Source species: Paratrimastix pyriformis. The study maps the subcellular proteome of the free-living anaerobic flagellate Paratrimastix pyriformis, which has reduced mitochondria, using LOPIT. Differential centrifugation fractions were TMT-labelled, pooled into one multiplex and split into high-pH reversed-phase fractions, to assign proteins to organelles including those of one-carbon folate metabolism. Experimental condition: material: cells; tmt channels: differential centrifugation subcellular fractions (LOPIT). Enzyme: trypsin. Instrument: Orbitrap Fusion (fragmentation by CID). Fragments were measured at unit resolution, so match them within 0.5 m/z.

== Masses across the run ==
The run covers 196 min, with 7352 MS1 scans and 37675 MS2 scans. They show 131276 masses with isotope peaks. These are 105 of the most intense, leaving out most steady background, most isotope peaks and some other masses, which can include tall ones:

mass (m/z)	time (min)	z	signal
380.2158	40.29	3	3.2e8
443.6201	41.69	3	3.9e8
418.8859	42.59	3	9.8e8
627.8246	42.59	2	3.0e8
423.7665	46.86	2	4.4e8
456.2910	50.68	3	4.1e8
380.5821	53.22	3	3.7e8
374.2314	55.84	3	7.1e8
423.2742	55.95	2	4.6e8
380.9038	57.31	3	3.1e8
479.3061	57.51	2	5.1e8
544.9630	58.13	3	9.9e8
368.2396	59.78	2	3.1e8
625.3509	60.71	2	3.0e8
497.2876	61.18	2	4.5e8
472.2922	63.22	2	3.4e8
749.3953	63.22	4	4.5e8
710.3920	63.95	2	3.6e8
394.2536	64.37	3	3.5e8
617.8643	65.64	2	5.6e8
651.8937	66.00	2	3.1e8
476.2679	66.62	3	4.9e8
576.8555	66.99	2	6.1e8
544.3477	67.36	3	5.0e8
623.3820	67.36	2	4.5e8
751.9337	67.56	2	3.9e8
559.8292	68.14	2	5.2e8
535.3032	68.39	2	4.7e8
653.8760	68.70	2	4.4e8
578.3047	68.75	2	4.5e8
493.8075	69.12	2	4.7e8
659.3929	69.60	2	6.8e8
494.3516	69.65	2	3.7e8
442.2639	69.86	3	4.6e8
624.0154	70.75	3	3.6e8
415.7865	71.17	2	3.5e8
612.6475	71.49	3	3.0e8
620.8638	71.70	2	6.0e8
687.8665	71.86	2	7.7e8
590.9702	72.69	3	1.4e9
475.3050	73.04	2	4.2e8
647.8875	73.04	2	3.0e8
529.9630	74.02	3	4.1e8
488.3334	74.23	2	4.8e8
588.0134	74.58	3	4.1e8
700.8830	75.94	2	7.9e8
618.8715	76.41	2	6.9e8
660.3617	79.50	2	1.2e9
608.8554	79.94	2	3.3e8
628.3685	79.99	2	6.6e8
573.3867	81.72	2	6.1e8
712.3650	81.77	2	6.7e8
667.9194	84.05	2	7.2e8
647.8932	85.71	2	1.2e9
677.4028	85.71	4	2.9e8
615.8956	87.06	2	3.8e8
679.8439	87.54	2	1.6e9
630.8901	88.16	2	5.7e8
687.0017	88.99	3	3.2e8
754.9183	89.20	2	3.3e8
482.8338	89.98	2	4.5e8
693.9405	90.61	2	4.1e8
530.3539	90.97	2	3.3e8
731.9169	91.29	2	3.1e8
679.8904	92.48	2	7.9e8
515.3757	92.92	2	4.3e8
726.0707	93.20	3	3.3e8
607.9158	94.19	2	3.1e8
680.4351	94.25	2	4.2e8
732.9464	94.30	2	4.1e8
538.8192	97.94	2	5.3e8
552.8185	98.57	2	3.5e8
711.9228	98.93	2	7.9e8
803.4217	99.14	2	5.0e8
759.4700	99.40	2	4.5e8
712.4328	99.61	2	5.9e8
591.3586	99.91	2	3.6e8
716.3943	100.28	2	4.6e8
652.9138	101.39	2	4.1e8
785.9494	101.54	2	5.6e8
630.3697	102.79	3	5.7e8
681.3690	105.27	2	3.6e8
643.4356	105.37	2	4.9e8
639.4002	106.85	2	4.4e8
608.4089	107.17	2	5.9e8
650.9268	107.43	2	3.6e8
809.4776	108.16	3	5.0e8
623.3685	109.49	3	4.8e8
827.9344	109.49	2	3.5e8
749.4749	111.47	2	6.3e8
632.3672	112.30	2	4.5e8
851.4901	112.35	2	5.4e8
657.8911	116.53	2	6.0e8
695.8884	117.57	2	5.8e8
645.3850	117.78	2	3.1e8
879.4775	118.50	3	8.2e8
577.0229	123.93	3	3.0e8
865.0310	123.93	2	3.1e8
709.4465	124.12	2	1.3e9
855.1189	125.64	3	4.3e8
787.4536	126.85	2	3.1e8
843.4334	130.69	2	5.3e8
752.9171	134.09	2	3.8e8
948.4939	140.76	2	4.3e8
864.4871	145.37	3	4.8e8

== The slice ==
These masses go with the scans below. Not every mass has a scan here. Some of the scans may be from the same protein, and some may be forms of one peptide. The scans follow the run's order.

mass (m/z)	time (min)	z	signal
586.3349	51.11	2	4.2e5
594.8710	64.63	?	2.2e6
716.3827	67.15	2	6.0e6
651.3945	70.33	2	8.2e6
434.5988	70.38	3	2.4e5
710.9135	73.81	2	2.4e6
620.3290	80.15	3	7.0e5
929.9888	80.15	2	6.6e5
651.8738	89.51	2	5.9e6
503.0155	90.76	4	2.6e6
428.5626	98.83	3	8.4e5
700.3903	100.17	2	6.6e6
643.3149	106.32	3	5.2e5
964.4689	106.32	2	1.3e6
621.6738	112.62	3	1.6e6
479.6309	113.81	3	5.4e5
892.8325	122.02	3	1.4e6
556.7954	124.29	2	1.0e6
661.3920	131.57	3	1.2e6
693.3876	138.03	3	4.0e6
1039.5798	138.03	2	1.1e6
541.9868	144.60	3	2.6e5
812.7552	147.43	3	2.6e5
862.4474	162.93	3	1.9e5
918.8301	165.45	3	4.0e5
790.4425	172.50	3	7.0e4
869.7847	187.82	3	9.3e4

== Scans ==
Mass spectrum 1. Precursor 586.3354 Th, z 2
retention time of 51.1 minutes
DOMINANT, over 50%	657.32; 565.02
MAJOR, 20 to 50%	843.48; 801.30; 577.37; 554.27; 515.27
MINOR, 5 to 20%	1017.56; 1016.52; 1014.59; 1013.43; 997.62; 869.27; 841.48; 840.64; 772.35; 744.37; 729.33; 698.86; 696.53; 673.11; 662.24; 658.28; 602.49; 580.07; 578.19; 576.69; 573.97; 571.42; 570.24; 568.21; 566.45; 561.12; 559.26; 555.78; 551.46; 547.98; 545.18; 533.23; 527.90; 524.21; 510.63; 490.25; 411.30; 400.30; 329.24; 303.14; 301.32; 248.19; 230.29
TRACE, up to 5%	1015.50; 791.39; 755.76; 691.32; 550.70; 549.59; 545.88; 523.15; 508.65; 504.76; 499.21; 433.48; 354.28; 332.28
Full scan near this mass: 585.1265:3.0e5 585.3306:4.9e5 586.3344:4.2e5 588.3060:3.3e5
Assignment: (tmt)-VADSAAGPVR (99%)
Source protein: Uncharacterized protein (PAPYR_3301, A0ABQ8USE8)
Matched peaks: [(301.32, "a1"), (329.24, "b1"), (400.30, "b2"), (411.30, "y4-17"), (499.21, "y5"), (515.27, "b3"), (570.24, "y6"), (577.37, "p-18^2+"), (657.32, "y7"), (658.28, "y7 M+1"), (744.37, "b6"), (772.35, "y8"), (801.30, "b7"), (843.48, "y9"), (997.62, "b9")]

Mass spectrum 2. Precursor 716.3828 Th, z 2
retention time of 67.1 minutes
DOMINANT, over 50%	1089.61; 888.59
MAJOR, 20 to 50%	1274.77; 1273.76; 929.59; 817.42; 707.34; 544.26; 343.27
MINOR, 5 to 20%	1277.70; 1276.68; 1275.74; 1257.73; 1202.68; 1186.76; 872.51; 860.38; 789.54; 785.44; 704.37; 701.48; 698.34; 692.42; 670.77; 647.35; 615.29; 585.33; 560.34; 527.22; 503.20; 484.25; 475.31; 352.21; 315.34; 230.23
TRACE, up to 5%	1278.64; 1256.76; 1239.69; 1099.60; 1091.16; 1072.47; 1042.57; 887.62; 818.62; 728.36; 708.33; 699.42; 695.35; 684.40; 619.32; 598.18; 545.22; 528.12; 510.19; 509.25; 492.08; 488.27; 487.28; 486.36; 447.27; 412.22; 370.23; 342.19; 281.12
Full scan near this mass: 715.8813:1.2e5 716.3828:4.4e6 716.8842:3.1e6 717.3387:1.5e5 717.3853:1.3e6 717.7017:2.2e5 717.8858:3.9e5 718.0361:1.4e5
Assignment: (tmt)-LC(cam)GSGLAPGGSAR (99%)
Source protein: Ras-related protein RABC1 (PAPYR_8678, A0ABQ8UFP7)
Matched peaks: [(315.34, "a1"), (343.27, "b1"), (447.27, "y5"), (475.31, "a2"), (503.20, "b2"), (527.22, "y6-17"), (528.12, "y6-17 M+1"), (544.26, "y6"), (560.34, "b3"), (615.29, "y7"), (619.32, "a4"), (647.35, "b4"), (704.37, "b5"), (707.34, "p-18^2+"), (728.36, "y8"), (785.44, "y9"), (789.54, "a6"), (817.42, "b6"), (872.51, "y10"), (888.59, "b7"), (929.59, "y11"), (1042.57, "b9"), (1072.47, "y12-17"), (1089.61, "y12"), (1099.60, "b10"), (1186.76, "b11"), (1239.69, "b12-18"), (1257.73, "b12")]

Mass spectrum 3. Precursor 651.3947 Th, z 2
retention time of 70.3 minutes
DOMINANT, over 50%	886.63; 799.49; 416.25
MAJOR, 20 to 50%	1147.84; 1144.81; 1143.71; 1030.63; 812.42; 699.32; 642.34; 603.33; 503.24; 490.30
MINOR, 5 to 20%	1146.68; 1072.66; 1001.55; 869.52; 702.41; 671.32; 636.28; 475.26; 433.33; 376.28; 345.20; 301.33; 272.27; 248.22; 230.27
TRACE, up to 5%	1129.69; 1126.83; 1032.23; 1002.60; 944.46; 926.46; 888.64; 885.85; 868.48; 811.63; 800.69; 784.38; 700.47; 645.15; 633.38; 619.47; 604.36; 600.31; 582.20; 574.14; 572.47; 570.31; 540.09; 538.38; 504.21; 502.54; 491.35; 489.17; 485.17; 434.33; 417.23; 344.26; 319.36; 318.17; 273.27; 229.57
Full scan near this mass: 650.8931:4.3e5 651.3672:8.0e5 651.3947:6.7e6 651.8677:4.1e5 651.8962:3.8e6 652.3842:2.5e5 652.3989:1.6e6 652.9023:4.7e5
Assignment: (tmt)-ADSPVIGGK(tmt) (99%)
Source protein: Phosphoenolpyruvate synthase (PAPYR_1266, A0ABQ8UWG6)
Matched peaks: [(301.33, "b1"), (376.28, "y1"), (416.25, "b2"), (417.23, "b2 M+1"), (433.33, "y2"), (434.33, "y2 M+1"), (475.26, "a3"), (490.30, "y3"), (491.35, "y3 M+1"), (503.24, "b3"), (504.21, "b3 M+1"), (600.31, "b4"), (603.33, "y4"), (604.36, "y4 M+1"), (642.34, "p-18^2+"), (671.32, "a5"), (699.32, "b5"), (700.47, "b5 M+1"), (702.41, "y5"), (784.38, "a6"), (799.49, "y6"), (812.42, "b6"), (868.48, "y7-18"), (886.63, "y7"), (926.46, "b8"), (1001.55, "y8"), (1002.60, "y8 M+1")]

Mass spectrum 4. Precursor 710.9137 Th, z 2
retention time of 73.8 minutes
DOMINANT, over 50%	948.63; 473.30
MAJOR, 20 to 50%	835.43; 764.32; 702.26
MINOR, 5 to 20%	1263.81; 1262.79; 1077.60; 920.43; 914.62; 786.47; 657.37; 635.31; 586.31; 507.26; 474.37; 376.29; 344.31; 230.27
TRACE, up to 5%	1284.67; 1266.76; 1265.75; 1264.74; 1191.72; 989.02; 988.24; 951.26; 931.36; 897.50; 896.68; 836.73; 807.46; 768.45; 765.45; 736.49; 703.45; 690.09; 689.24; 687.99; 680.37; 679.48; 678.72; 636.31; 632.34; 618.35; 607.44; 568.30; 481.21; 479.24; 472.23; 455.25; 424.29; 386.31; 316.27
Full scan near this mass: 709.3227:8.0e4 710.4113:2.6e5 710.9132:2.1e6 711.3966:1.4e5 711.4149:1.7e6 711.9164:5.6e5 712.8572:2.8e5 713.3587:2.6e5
Assignment: (tmt)-NYQEAIPK(tmt) (99%)
Source protein: BAR domain-containing protein (PAPYR_800, A0ABQ8UUI1)
Matched peaks: [(316.27, "a1"), (344.31, "b1"), (376.29, "y1"), (473.30, "y2"), (474.37, "y2 M+1"), (479.24, "a2"), (507.26, "b2"), (586.31, "y3"), (635.31, "b3"), (636.31, "b3 M+1"), (657.37, "y4"), (764.32, "b4"), (765.45, "b4 M+1"), (768.45, "y5-18"), (786.47, "y5"), (835.43, "b5"), (897.50, "y6-17"), (914.62, "y6"), (920.43, "a6"), (931.36, "b6-17"), (948.63, "b6"), (1077.60, "y7")]

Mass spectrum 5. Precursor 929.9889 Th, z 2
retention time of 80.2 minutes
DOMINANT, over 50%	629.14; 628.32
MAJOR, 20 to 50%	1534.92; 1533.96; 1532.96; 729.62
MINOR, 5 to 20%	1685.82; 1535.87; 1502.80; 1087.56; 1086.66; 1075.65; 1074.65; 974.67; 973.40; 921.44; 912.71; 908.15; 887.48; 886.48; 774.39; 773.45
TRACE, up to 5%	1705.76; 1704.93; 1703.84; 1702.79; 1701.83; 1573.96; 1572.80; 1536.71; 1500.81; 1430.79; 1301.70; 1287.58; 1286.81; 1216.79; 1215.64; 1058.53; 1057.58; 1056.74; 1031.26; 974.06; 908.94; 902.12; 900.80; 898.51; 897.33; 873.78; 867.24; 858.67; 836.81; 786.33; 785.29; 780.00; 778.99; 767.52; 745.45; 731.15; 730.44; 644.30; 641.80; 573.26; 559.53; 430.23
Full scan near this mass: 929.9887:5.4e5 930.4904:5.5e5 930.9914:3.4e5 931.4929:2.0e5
Assignment: (tmt)-GAGGTAEISTPEEAALR (90%)
Source protein: Phosphoenolpyruvate synthase (PAPYR_1266, A0ABQ8UWG6)
Matched peaks: [(430.23, "y4"), (559.53, "y5"), (573.26, "b5"), (644.30, "b6"), (745.45, "a7"), (767.52, "y7-18"), (773.45, "b7"), (774.39, "b7 M+1"), (785.29, "y7"), (1074.65, "b10"), (1075.65, "b10 M+1"), (1086.66, "y10"), (1215.64, "y11"), (1286.81, "y12"), (1500.81, "b14"), (1572.80, "y16"), (1573.96, "y16 M+1")]

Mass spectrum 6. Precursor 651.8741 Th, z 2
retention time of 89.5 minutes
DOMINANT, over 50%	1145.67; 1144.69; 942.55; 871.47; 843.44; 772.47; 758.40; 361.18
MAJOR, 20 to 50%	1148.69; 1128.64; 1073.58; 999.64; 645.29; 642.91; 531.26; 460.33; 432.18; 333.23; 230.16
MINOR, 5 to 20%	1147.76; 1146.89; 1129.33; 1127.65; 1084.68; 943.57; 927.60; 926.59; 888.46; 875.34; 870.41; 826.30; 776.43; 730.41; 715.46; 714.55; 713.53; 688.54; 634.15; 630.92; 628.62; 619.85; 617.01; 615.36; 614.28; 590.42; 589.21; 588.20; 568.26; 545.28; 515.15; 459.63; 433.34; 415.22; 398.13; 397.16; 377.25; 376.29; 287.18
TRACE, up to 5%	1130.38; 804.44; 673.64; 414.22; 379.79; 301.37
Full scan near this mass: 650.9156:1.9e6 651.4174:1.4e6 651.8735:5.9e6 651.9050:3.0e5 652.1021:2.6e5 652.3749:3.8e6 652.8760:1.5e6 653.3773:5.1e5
Assignment: (tmt)-MVAGGLLQER (99%)
Source protein: Phosphoenolpyruvate synthase (PAPYR_1266, A0ABQ8UWG6)
Matched peaks: [(287.18, "y2-17"), (333.23, "a1"), (361.18, "b1"), (414.22, "y3-18"), (415.22, "y3-17"), (432.18, "y3"), (433.34, "y3 M+1"), (460.33, "b2"), (531.26, "b3"), (545.28, "y4"), (588.20, "b4"), (642.91, "p-18^2+"), (645.29, "b5"), (715.46, "y6"), (730.41, "a6"), (758.40, "b6"), (772.47, "y7"), (843.44, "y8"), (871.47, "b7"), (942.55, "y9"), (943.57, "y9 M+1"), (999.64, "b8"), (1128.64, "b9")]

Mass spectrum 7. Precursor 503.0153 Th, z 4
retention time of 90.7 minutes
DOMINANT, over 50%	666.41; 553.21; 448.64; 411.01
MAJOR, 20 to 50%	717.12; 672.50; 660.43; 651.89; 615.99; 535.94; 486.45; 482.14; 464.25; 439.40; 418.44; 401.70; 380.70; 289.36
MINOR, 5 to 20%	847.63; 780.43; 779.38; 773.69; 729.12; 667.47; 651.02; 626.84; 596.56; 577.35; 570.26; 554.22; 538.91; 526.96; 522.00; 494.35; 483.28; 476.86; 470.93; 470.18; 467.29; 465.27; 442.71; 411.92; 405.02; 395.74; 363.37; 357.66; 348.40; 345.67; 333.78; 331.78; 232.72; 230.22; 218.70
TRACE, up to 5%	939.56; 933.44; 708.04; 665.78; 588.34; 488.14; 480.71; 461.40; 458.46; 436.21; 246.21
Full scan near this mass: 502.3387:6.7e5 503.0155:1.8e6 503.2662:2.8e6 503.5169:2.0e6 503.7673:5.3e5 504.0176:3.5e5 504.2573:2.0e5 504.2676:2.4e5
Assignment: (tmt)-PHLIQDHC(cam)LLAC(cam)FR (99%)
Source protein: Eukaryotic translation initiation factor 4E type (PAPYR_12485, A0ABQ8U1T4)
Matched peaks: [(232.72, "b2^2+"), (289.36, "b3^2+"), (333.78, "y5^2+"), (345.67, "b4^2+"), (357.66, "b7^3+"), (411.01, "b8^3+"), (436.21, "a2"), (448.64, "b9^3+"), (464.25, "b2"), (465.27, "b2 M+1"), (467.29, "b6^2+"), (470.18, "y7^2+"), (482.14, "y3"), (483.28, "y3 M+1"), (486.45, "b10^3+"), (535.94, "b7^2+"), (538.91, "y8^2+"), (553.21, "y4"), (554.22, "y4 M+1"), (577.35, "b3"), (615.99, "b8^2+"), (660.43, "y10^2+"), (666.41, "y5"), (667.47, "y5 M+1"), (672.50, "b9^2+"), (717.12, "y11^2+"), (729.12, "b10^2+"), (773.69, "y12^2+"), (779.38, "y6"), (780.43, "y6 M+1"), (933.44, "b6"), (939.56, "y7")]

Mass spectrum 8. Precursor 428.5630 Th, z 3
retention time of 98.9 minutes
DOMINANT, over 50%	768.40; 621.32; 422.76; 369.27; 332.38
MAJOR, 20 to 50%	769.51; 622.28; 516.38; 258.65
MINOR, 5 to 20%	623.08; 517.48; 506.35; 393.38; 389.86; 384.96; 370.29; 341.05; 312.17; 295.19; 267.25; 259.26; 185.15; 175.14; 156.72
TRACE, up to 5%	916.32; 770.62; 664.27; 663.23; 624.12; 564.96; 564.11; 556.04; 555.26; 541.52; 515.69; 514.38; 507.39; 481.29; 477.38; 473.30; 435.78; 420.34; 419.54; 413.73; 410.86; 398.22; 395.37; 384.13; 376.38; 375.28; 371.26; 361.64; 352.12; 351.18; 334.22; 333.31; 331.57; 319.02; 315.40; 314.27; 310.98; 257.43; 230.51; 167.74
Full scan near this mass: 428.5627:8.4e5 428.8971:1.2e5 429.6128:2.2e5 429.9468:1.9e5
Assignment: (tmt)-YLDFFGHR (99%)
Source protein: Phosphoenolpyruvate synthase (PAPYR_1266, A0ABQ8UWG6)
Matched peaks: [(175.14, "y1"), (185.15, "y3^2+"), (258.65, "y4^2+"), (295.19, "y2-17"), (312.17, "y2"), (332.38, "y5^2+"), (351.18, "y3-18"), (369.27, "y3"), (370.29, "y3 M+1"), (389.86, "y6^2+"), (393.38, "b1"), (422.76, "p-18^3+"), (506.35, "b2"), (507.39, "b2 M+1"), (516.38, "y4"), (517.48, "y4 M+1"), (555.26, "b7^2+"), (621.32, "b3"), (622.28, "b3 M+1"), (768.40, "b4"), (769.51, "b4 M+1")]

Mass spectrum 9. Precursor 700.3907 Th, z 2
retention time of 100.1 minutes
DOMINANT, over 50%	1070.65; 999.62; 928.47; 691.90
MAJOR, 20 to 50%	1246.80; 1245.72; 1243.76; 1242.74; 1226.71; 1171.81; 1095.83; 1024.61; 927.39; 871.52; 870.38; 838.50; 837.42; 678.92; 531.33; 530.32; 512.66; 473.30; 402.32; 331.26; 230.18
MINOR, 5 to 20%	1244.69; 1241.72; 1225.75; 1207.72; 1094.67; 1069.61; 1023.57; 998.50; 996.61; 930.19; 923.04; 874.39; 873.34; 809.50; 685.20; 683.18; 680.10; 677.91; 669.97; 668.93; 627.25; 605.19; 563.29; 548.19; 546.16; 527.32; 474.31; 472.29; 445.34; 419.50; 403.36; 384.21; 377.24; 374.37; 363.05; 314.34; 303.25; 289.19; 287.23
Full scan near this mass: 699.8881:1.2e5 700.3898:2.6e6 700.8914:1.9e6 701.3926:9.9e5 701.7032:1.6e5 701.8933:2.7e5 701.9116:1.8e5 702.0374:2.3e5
Assignment: (tmt)-TAAGPPLWAMR (99%)
Source protein: Phosphoenolpyruvate synthase (PAPYR_1266, A0ABQ8UWG6)
Matched peaks: [(289.19, "y2-17"), (303.25, "a1"), (331.26, "b1"), (374.37, "a2"), (377.24, "y3"), (384.21, "b2-18"), (402.32, "b2"), (403.36, "b2 M+1"), (445.34, "a3"), (473.30, "b3"), (474.31, "b3 M+1"), (530.32, "b4"), (546.16, "y4-17"), (563.29, "y4"), (627.25, "b5"), (809.50, "a7"), (837.42, "b7"), (870.38, "y7"), (927.39, "y8"), (998.50, "y9"), (1023.57, "b8"), (1069.61, "y10"), (1094.67, "b9"), (1207.72, "b10-18"), (1225.75, "b10")]

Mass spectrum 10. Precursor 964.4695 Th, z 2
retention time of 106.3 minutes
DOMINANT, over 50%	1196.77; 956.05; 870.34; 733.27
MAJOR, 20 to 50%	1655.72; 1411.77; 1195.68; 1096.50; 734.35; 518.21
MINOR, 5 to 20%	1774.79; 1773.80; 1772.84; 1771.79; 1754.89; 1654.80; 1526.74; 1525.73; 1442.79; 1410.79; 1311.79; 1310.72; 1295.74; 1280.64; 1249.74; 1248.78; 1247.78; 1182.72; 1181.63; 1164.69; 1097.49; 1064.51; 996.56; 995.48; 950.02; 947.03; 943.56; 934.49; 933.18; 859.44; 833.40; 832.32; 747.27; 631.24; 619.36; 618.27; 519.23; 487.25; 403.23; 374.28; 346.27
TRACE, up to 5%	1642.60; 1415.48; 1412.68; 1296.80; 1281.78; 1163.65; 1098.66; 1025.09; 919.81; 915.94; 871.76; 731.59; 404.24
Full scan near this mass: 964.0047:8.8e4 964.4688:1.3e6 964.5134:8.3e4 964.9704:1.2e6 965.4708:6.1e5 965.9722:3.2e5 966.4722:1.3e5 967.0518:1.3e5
Assignment: (tmt)-GSLMDVYSVNDDEVR (99%)
Source protein: VID27 cytoplasmic protein (PAPYR_9434, A0ABQ8UDZ0)
Matched peaks: [(346.27, "a2"), (374.28, "b2"), (403.23, "y3"), (404.24, "y3 M+1"), (487.25, "b3"), (518.21, "y4"), (519.23, "y4 M+1"), (618.27, "b4"), (733.27, "b5"), (734.35, "b5 M+1"), (747.27, "y6"), (832.32, "b6"), (933.18, "y8"), (995.48, "b7"), (1064.51, "b8-18"), (1096.50, "y9"), (1097.49, "y9 M+1"), (1163.65, "b9-18"), (1181.63, "b9"), (1195.68, "y10"), (1295.74, "b10"), (1296.80, "b10 M+1"), (1310.72, "y11"), (1410.79, "b11"), (1525.73, "b12"), (1654.80, "b13")]

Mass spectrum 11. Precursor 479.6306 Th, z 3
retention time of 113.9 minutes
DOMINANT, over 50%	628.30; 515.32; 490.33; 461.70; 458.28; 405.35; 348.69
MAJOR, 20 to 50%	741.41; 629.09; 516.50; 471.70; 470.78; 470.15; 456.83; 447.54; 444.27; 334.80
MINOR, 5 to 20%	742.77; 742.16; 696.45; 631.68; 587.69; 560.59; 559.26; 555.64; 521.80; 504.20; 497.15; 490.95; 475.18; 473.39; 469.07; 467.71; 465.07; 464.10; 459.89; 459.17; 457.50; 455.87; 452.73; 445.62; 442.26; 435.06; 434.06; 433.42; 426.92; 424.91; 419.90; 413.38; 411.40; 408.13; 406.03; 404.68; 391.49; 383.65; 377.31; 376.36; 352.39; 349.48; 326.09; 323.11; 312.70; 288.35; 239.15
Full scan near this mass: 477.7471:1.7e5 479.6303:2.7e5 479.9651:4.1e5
Assignment: (tmt)-LDTHLLAGVLR (95%)
Source protein: Uncharacterized protein (PAPYR_2721, A0ABQ8UNY4)
Matched peaks: [(348.69, "b4^2+"), (405.35, "b5^2+"), (444.27, "y4"), (458.28, "b2"), (459.17, "b2 M+1"), (461.70, "b6^2+"), (490.33, "y9^2+"), (515.32, "y5"), (516.50, "y5 M+1"), (559.26, "b3"), (628.30, "y6"), (631.68, "b10^2+"), (696.45, "b4"), (741.41, "y7")]

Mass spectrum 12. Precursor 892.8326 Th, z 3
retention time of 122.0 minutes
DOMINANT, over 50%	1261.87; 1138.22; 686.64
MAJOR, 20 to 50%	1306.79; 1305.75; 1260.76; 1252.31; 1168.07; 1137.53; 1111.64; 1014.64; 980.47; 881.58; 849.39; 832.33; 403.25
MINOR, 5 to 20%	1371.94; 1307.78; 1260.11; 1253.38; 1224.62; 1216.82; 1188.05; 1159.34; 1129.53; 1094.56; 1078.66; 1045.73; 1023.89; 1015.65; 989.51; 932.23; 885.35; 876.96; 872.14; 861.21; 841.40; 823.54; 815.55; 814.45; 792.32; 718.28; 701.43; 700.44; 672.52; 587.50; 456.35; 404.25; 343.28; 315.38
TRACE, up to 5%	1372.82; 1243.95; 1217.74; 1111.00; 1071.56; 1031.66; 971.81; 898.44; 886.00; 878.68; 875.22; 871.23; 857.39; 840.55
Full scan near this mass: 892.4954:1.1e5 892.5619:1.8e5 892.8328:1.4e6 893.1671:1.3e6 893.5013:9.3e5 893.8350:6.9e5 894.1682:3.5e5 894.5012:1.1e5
Assignment: (tmt)-LLMLNAEK(tmt)PNNVYSLDVER (99%)
Source protein: VID27 cytoplasmic protein (PAPYR_9434, A0ABQ8UDZ0)
Matched peaks: [(315.38, "a1"), (343.28, "b1"), (403.25, "y3"), (404.25, "y3 M+1"), (456.35, "b2"), (587.50, "b3"), (672.52, "a4"), (686.64, "b8^2+"), (700.44, "b4 or y6-18"), (718.28, "y6"), (792.32, "b10^2+"), (814.45, "b5"), (832.33, "y12^2+"), (849.39, "b11^2+"), (881.58, "y7"), (932.23, "y14^2+"), (980.47, "y8"), (989.51, "y15^2+"), (1014.64, "b7"), (1015.65, "b7 M+1"), (1023.89, "b14^2+"), (1045.73, "y16^2+"), (1094.56, "y9"), (1137.53, "b16^2+"), (1168.07, "y18^2+"), (1305.75, "y11"), (1306.79, "y11 M+1"), (1371.94, "b8"), (1372.82, "b8 M+1")]

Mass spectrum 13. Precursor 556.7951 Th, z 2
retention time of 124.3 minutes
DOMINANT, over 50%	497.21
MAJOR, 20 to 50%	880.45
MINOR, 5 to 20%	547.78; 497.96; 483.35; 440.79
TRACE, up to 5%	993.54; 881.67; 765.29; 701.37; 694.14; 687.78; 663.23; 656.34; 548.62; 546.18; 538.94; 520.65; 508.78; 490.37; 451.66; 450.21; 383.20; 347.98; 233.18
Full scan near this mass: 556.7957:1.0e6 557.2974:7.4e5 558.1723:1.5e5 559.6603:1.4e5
Assignment: (tmt)-GYPFADIT (99%)
Source protein: Phosphoenolpyruvate synthase (PAPYR_1266, A0ABQ8UWG6)
Matched peaks: [(450.21, "b2"), (547.78, "p-18^2+"), (694.14, "b4"), (880.45, "b6")]

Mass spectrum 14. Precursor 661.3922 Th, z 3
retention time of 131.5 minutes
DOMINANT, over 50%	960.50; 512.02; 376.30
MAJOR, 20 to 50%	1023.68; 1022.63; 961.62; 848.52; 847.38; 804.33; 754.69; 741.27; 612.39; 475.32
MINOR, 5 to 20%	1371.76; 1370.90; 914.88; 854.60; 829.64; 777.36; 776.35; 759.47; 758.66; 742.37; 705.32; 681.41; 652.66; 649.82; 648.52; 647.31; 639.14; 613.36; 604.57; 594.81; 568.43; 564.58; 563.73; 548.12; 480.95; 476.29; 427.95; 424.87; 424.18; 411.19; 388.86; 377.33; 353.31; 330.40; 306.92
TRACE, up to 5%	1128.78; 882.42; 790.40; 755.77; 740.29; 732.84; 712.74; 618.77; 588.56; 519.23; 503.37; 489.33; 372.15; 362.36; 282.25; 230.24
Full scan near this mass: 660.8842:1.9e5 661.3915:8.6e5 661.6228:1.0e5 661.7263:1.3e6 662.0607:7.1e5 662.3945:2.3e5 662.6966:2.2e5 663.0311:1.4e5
Assignment: (tmt)-AAFWAALPALEHVK(tmt) (99%)
Source protein: Uncharacterized protein (PAPYR_6410, A0ABQ8UFI7)
Matched peaks: [(306.92, "y3^2+"), (372.15, "b2"), (376.30, "y1"), (377.33, "y1 M+1"), (388.86, "b5^2+"), (424.18, "b6^2+"), (427.95, "y5^2+"), (475.32, "y2"), (476.29, "y2 M+1"), (480.95, "b7^2+"), (512.02, "y7^2+"), (519.23, "b3"), (568.43, "y8^2+"), (594.81, "y9-18^2+"), (612.39, "y3"), (613.36, "y3 M+1"), (705.32, "b4"), (741.27, "y4"), (742.37, "y4 M+1"), (754.69, "b12^2+"), (776.35, "b5"), (777.36, "b5 M+1"), (804.33, "b13^2+"), (847.38, "b6"), (854.60, "y5"), (960.50, "b7"), (1022.63, "y7"), (1023.68, "y7 M+1")]

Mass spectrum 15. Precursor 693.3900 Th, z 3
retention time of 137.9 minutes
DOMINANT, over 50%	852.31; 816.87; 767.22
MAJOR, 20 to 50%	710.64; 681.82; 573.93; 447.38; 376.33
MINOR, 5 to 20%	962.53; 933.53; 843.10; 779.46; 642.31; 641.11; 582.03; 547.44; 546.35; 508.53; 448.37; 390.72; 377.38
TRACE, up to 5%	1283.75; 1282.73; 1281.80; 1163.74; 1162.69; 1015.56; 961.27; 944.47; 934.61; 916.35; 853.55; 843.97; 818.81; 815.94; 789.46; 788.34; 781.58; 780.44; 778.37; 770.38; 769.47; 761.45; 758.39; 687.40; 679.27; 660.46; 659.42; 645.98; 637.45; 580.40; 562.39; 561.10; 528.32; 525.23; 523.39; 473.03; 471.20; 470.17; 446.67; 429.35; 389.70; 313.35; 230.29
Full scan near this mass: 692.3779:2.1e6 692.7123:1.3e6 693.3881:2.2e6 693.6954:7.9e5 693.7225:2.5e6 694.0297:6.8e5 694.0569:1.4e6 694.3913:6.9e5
Assignment: (tmt)-EATGVEQAFQELVAK(tmt) (99%)
Source protein: Ras-related protein RABC1 (PAPYR_8678, A0ABQ8UFP7)
Matched peaks: [(376.33, "y1"), (377.38, "y1 M+1"), (429.35, "y2-18"), (447.38, "y2"), (448.37, "y2 M+1"), (473.03, "b7^2+"), (508.53, "b8^2+"), (528.32, "y3-18"), (546.35, "y3"), (547.44, "y3 M+1"), (582.03, "b9^2+"), (642.31, "y4-17"), (645.98, "b10^2+"), (687.40, "b5"), (710.64, "b11^2+"), (767.22, "b12^2+"), (816.87, "b13^2+"), (843.10, "b14-18^2+"), (852.31, "b14^2+"), (944.47, "b7"), (1015.56, "b8"), (1162.69, "b9"), (1163.74, "b9 M+1")]

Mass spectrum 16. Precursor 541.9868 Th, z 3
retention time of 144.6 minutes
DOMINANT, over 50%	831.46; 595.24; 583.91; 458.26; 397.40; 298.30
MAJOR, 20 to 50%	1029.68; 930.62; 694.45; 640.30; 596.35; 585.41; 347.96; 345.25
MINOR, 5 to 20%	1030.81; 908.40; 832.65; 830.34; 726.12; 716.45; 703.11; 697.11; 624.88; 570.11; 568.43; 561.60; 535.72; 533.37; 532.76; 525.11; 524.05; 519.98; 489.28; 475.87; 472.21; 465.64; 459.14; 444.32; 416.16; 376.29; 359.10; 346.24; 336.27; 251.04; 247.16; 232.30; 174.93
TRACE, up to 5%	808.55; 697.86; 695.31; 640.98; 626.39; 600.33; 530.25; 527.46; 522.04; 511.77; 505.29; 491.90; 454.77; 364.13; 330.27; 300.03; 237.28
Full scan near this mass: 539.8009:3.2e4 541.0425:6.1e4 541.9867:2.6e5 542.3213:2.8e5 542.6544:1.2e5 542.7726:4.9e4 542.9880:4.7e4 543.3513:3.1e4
Assignment: (tmt)-EILMDVVHILGR (99%)
Source protein: Phospholipase D Z (PAPYR_10215, A0ABQ8UC61)
Matched peaks: [(232.30, "y2 or y6^3+"), (298.30, "y5^2+"), (345.25, "y3"), (347.96, "y6^2+"), (397.40, "y7^2+"), (444.32, "a2"), (454.77, "y8^2+"), (458.26, "y4"), (459.14, "y4 M+1"), (465.64, "b6^2+"), (472.21, "b2"), (583.91, "b8^2+"), (585.41, "b3"), (595.24, "y5"), (596.35, "y5 M+1"), (640.30, "b9^2+"), (694.45, "y6"), (695.31, "y6 M+1"), (697.11, "b10^2+"), (716.45, "b4"), (831.46, "b5"), (832.65, "b5 M+1"), (930.62, "b6"), (1029.68, "b7"), (1030.81, "b7 M+1")]

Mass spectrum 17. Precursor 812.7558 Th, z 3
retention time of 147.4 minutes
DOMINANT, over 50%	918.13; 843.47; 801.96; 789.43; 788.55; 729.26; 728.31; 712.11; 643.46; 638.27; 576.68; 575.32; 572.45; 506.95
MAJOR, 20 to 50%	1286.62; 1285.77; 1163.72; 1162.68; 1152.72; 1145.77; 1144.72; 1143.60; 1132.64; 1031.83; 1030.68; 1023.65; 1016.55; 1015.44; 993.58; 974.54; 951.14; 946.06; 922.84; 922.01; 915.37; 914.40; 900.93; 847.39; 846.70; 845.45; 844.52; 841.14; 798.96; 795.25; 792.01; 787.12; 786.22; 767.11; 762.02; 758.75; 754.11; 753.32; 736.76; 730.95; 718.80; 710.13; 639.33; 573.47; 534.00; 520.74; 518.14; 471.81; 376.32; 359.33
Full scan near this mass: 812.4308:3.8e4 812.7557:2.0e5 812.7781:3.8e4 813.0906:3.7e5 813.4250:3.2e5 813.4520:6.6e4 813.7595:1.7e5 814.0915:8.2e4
Assignment: (tmt)-M(ox)VVPDVSGIMFTADPLTQNR (99%)
Source protein: Phosphoenolpyruvate synthase (PAPYR_1266, A0ABQ8UWG6)
Matched peaks: [(518.14, "y4"), (575.32, "b3"), (728.31, "y6"), (762.02, "b12^2+"), (788.55, "b13-18^2+"), (843.47, "y7"), (844.52, "y7 M+1"), (914.40, "y8"), (951.14, "b16-18^2+"), (1015.44, "y9"), (1016.55, "y9 M+1"), (1030.68, "y19^2+"), (1143.60, "b9")]

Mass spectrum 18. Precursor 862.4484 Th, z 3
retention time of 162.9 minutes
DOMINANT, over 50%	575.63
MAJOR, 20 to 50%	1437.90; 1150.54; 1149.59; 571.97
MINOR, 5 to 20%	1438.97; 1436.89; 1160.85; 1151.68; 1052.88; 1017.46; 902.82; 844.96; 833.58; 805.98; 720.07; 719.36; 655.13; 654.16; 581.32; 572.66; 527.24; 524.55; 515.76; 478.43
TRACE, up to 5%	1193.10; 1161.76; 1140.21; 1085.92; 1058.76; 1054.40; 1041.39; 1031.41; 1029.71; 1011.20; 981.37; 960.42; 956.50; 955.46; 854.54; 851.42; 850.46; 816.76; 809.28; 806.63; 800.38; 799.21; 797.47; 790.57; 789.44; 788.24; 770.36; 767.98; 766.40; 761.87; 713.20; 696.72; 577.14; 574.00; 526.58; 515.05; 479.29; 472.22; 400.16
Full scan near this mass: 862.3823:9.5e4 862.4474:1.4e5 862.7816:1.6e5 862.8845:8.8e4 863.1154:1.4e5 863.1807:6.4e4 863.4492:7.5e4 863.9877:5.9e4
Assignment: (tmt)-DPPFIFTIFEPPPPGAGEGGASR (90%)
Source protein: Phosphoenolpyruvate synthase (PAPYR_1266, A0ABQ8UWG6)
Matched peaks: [(478.43, "y11^2+"), (575.63, "y13^2+"), (581.32, "b8^2+"), (955.46, "y11"), (1029.71, "b7-18"), (1052.88, "y12"), (1149.59, "y13"), (1160.85, "b8"), (1161.76, "b8 M+1"), (1436.89, "b10")]

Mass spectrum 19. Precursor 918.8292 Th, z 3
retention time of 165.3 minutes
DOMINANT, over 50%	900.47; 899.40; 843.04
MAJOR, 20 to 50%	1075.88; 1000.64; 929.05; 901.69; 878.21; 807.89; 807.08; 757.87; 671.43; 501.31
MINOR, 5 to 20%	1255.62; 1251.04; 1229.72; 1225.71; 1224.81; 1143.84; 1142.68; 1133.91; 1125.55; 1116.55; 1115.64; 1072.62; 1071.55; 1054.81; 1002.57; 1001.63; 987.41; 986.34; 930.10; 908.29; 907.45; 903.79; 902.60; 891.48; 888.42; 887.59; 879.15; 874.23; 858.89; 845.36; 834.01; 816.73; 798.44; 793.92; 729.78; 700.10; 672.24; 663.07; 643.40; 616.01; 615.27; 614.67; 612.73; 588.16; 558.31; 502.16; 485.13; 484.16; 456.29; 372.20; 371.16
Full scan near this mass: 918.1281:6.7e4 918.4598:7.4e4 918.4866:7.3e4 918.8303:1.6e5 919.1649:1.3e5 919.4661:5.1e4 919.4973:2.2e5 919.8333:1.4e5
Assignment: (tmt)-VDGTN(deam)GIVEILGDVAATPTLSPSAAR (80%)
Source protein: Phosphoenolpyruvate synthase (PAPYR_1266, A0ABQ8UWG6), if the peptide is right
Matched peaks: [(501.31, "y5 or b3"), (588.16, "y6"), (671.43, "b11^2+"), (757.87, "b13^2+"), (807.08, "b14^2+"), (878.21, "b16^2+"), (887.59, "b7"), (899.40, "y9"), (1000.64, "y10"), (1071.55, "y11"), (1115.64, "b9"), (1116.55, "b9 M+1"), (1125.55, "y12-17"), (1142.68, "y12"), (1143.84, "y12 M+1"), (1255.62, "b24^2+")]

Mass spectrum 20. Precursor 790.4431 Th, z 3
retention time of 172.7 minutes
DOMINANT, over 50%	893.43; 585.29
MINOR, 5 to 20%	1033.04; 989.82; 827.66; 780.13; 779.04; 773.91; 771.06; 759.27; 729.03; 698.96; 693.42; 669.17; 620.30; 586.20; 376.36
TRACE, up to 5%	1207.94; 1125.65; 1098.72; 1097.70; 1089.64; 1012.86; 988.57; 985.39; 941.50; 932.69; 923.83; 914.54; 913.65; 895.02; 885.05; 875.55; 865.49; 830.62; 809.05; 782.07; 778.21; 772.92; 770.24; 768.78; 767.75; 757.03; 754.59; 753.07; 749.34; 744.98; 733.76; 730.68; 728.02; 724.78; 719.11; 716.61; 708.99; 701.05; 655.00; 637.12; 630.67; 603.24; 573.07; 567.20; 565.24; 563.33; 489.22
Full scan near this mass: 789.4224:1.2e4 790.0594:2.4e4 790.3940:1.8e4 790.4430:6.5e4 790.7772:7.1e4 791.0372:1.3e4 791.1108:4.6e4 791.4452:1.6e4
Assignment: (tmt)-GLAVVPDMLFLATNLPPESR (90%)
Source protein: Uncharacterized protein (PAPYR_3301, A0ABQ8USE8)
Matched peaks: [(585.29, "y5"), (586.20, "y5 M+1"), (693.42, "b11^2+"), (729.03, "b12^2+"), (744.98, "y13^2+"), (893.43, "b15^2+"), (1125.65, "b9")]

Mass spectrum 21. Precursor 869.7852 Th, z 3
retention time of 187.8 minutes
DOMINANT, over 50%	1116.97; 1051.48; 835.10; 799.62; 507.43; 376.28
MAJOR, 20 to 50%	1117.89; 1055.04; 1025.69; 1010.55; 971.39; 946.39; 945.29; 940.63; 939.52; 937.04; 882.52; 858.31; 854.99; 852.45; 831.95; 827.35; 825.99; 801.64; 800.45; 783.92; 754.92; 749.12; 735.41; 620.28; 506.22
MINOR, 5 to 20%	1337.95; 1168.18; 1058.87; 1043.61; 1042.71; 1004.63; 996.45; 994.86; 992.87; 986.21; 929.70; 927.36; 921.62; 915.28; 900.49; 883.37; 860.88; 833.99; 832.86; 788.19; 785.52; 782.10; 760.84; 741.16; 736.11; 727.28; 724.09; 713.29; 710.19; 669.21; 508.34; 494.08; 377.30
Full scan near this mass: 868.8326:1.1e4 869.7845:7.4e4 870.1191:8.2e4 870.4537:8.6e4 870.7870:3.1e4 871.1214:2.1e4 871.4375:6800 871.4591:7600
Assignment: (tmt)-LAEESWPFFNFAGFDLMK(tmt) (99%)
Source protein: Uncharacterized protein (PAPYR_6410, A0ABQ8UFI7)
Matched peaks: [(376.28, "y1"), (377.30, "y1 M+1"), (507.43, "y2"), (508.34, "y2 M+1"), (620.28, "y3"), (710.19, "y10^2+"), (735.41, "y4"), (799.62, "b11^2+"), (825.99, "b12-18^2+"), (831.95, "y12^2+"), (835.10, "b12^2+"), (882.52, "y5"), (937.04, "b14^2+"), (939.52, "y6"), (940.63, "y6 M+1"), (1010.55, "y7"), (1051.48, "b16^2+"), (1116.97, "b17^2+")]

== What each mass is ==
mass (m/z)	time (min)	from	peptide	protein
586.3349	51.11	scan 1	(tmt)-VADSAAGPVR	Uncharacterized protein (A0ABQ8USE8)
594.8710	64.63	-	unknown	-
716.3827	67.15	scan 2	(tmt)-LC(cam)GSGLAPGGSAR	Ras-related protein RABC1 (A0ABQ8UFP7)
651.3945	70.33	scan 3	(tmt)-ADSPVIGGK(tmt)	Phosphoenolpyruvate synthase (A0ABQ8UWG6)
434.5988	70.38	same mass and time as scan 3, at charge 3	(tmt)-ADSPVIGGK(tmt)	Phosphoenolpyruvate synthase (A0ABQ8UWG6)
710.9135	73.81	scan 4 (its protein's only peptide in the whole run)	(tmt)-NYQEAIPK(tmt)	BAR domain-containing protein (A0ABQ8UUI1) (rests on one peptide)
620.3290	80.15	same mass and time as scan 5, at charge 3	(tmt)-GAGGTAEISTPEEAALR	Phosphoenolpyruvate synthase (A0ABQ8UWG6)
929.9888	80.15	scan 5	(tmt)-GAGGTAEISTPEEAALR	Phosphoenolpyruvate synthase (A0ABQ8UWG6)
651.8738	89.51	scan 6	(tmt)-MVAGGLLQER	Phosphoenolpyruvate synthase (A0ABQ8UWG6)
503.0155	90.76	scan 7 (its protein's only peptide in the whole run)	(tmt)-PHLIQDHC(cam)LLAC(cam)FR	Eukaryotic translation initiation factor 4E type (A0ABQ8U1T4) (rests on one peptide)
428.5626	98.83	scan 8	(tmt)-YLDFFGHR	Phosphoenolpyruvate synthase (A0ABQ8UWG6)
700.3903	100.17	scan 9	(tmt)-TAAGPPLWAMR	Phosphoenolpyruvate synthase (A0ABQ8UWG6)
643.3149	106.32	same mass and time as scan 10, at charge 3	(tmt)-GSLMDVYSVNDDEVR	VID27 cytoplasmic protein (A0ABQ8UDZ0)
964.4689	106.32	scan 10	(tmt)-GSLMDVYSVNDDEVR	VID27 cytoplasmic protein (A0ABQ8UDZ0)
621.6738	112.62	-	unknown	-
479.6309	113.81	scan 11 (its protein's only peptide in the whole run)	(tmt)-LDTHLLAGVLR	Uncharacterized protein (A0ABQ8UNY4) (rests on one peptide)
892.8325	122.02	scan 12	(tmt)-LLMLNAEK(tmt)PNNVYSLDVER	VID27 cytoplasmic protein (A0ABQ8UDZ0)
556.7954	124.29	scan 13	(tmt)-GYPFADIT	Phosphoenolpyruvate synthase (A0ABQ8UWG6)
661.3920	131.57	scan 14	(tmt)-AAFWAALPALEHVK(tmt)	Uncharacterized protein (A0ABQ8UFI7)
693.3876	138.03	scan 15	(tmt)-EATGVEQAFQELVAK(tmt)	Ras-related protein RABC1 (A0ABQ8UFP7)
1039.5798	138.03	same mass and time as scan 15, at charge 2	(tmt)-EATGVEQAFQELVAK(tmt)	Ras-related protein RABC1 (A0ABQ8UFP7)
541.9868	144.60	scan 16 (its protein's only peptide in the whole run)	(tmt)-EILMDVVHILGR	Phospholipase D Z (A0ABQ8UC61) (rests on one peptide)
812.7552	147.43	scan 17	(tmt)-M(ox)VVPDVSGIMFTADPLTQNR	Phosphoenolpyruvate synthase (A0ABQ8UWG6)
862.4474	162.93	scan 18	(tmt)-DPPFIFTIFEPPPPGAGEGGASR	Phosphoenolpyruvate synthase (A0ABQ8UWG6)
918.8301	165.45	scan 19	(tmt)-VDGTN(deam)GIVEILGDVAATPTLSPSAAR (uncertain)	Phosphoenolpyruvate synthase (A0ABQ8UWG6), if the peptide is right
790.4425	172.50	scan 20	(tmt)-GLAVVPDMLFLATNLPPESR	Uncharacterized protein (A0ABQ8USE8)
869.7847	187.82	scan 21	(tmt)-LAEESWPFFNFAGFDLMK(tmt)	Uncharacterized protein (A0ABQ8UFI7)

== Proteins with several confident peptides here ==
- Scans 1 and 20: 2 peptides of Uncharacterized protein (PAPYR_3301, A0ABQ8USE8). These scans cover residues 1096-1105 and 1394-1413 of its 1941 residues.
- Scans 2 and 15: 2 peptides of Ras-related protein RABC1 (PAPYR_8678, A0ABQ8UFP7). These scans cover residues 568-582 and 589-601 of its 629 residues.
- Scans 3, 5, 6, 8, 9, 13, 17 and 18: 8 peptides of Phosphoenolpyruvate synthase (PAPYR_1266, A0ABQ8UWG6). These scans cover residues 10-18, 185-204, 401-419, 663-670, 822-831, 1052-1074 and 1644-1660 of its 1680 residues. Scan 19 may belong here too.
- Scans 10 and 12: 2 peptides of VID27 cytoplasmic protein (PAPYR_9434, A0ABQ8UDZ0). These scans cover residues 680-694 and 724-742 of its 1078 residues.
- Scans 14 and 21: 2 peptides of Uncharacterized protein (PAPYR_6410, A0ABQ8UFI7). These scans cover residues 87-104 and 266-279 of its 731 residues.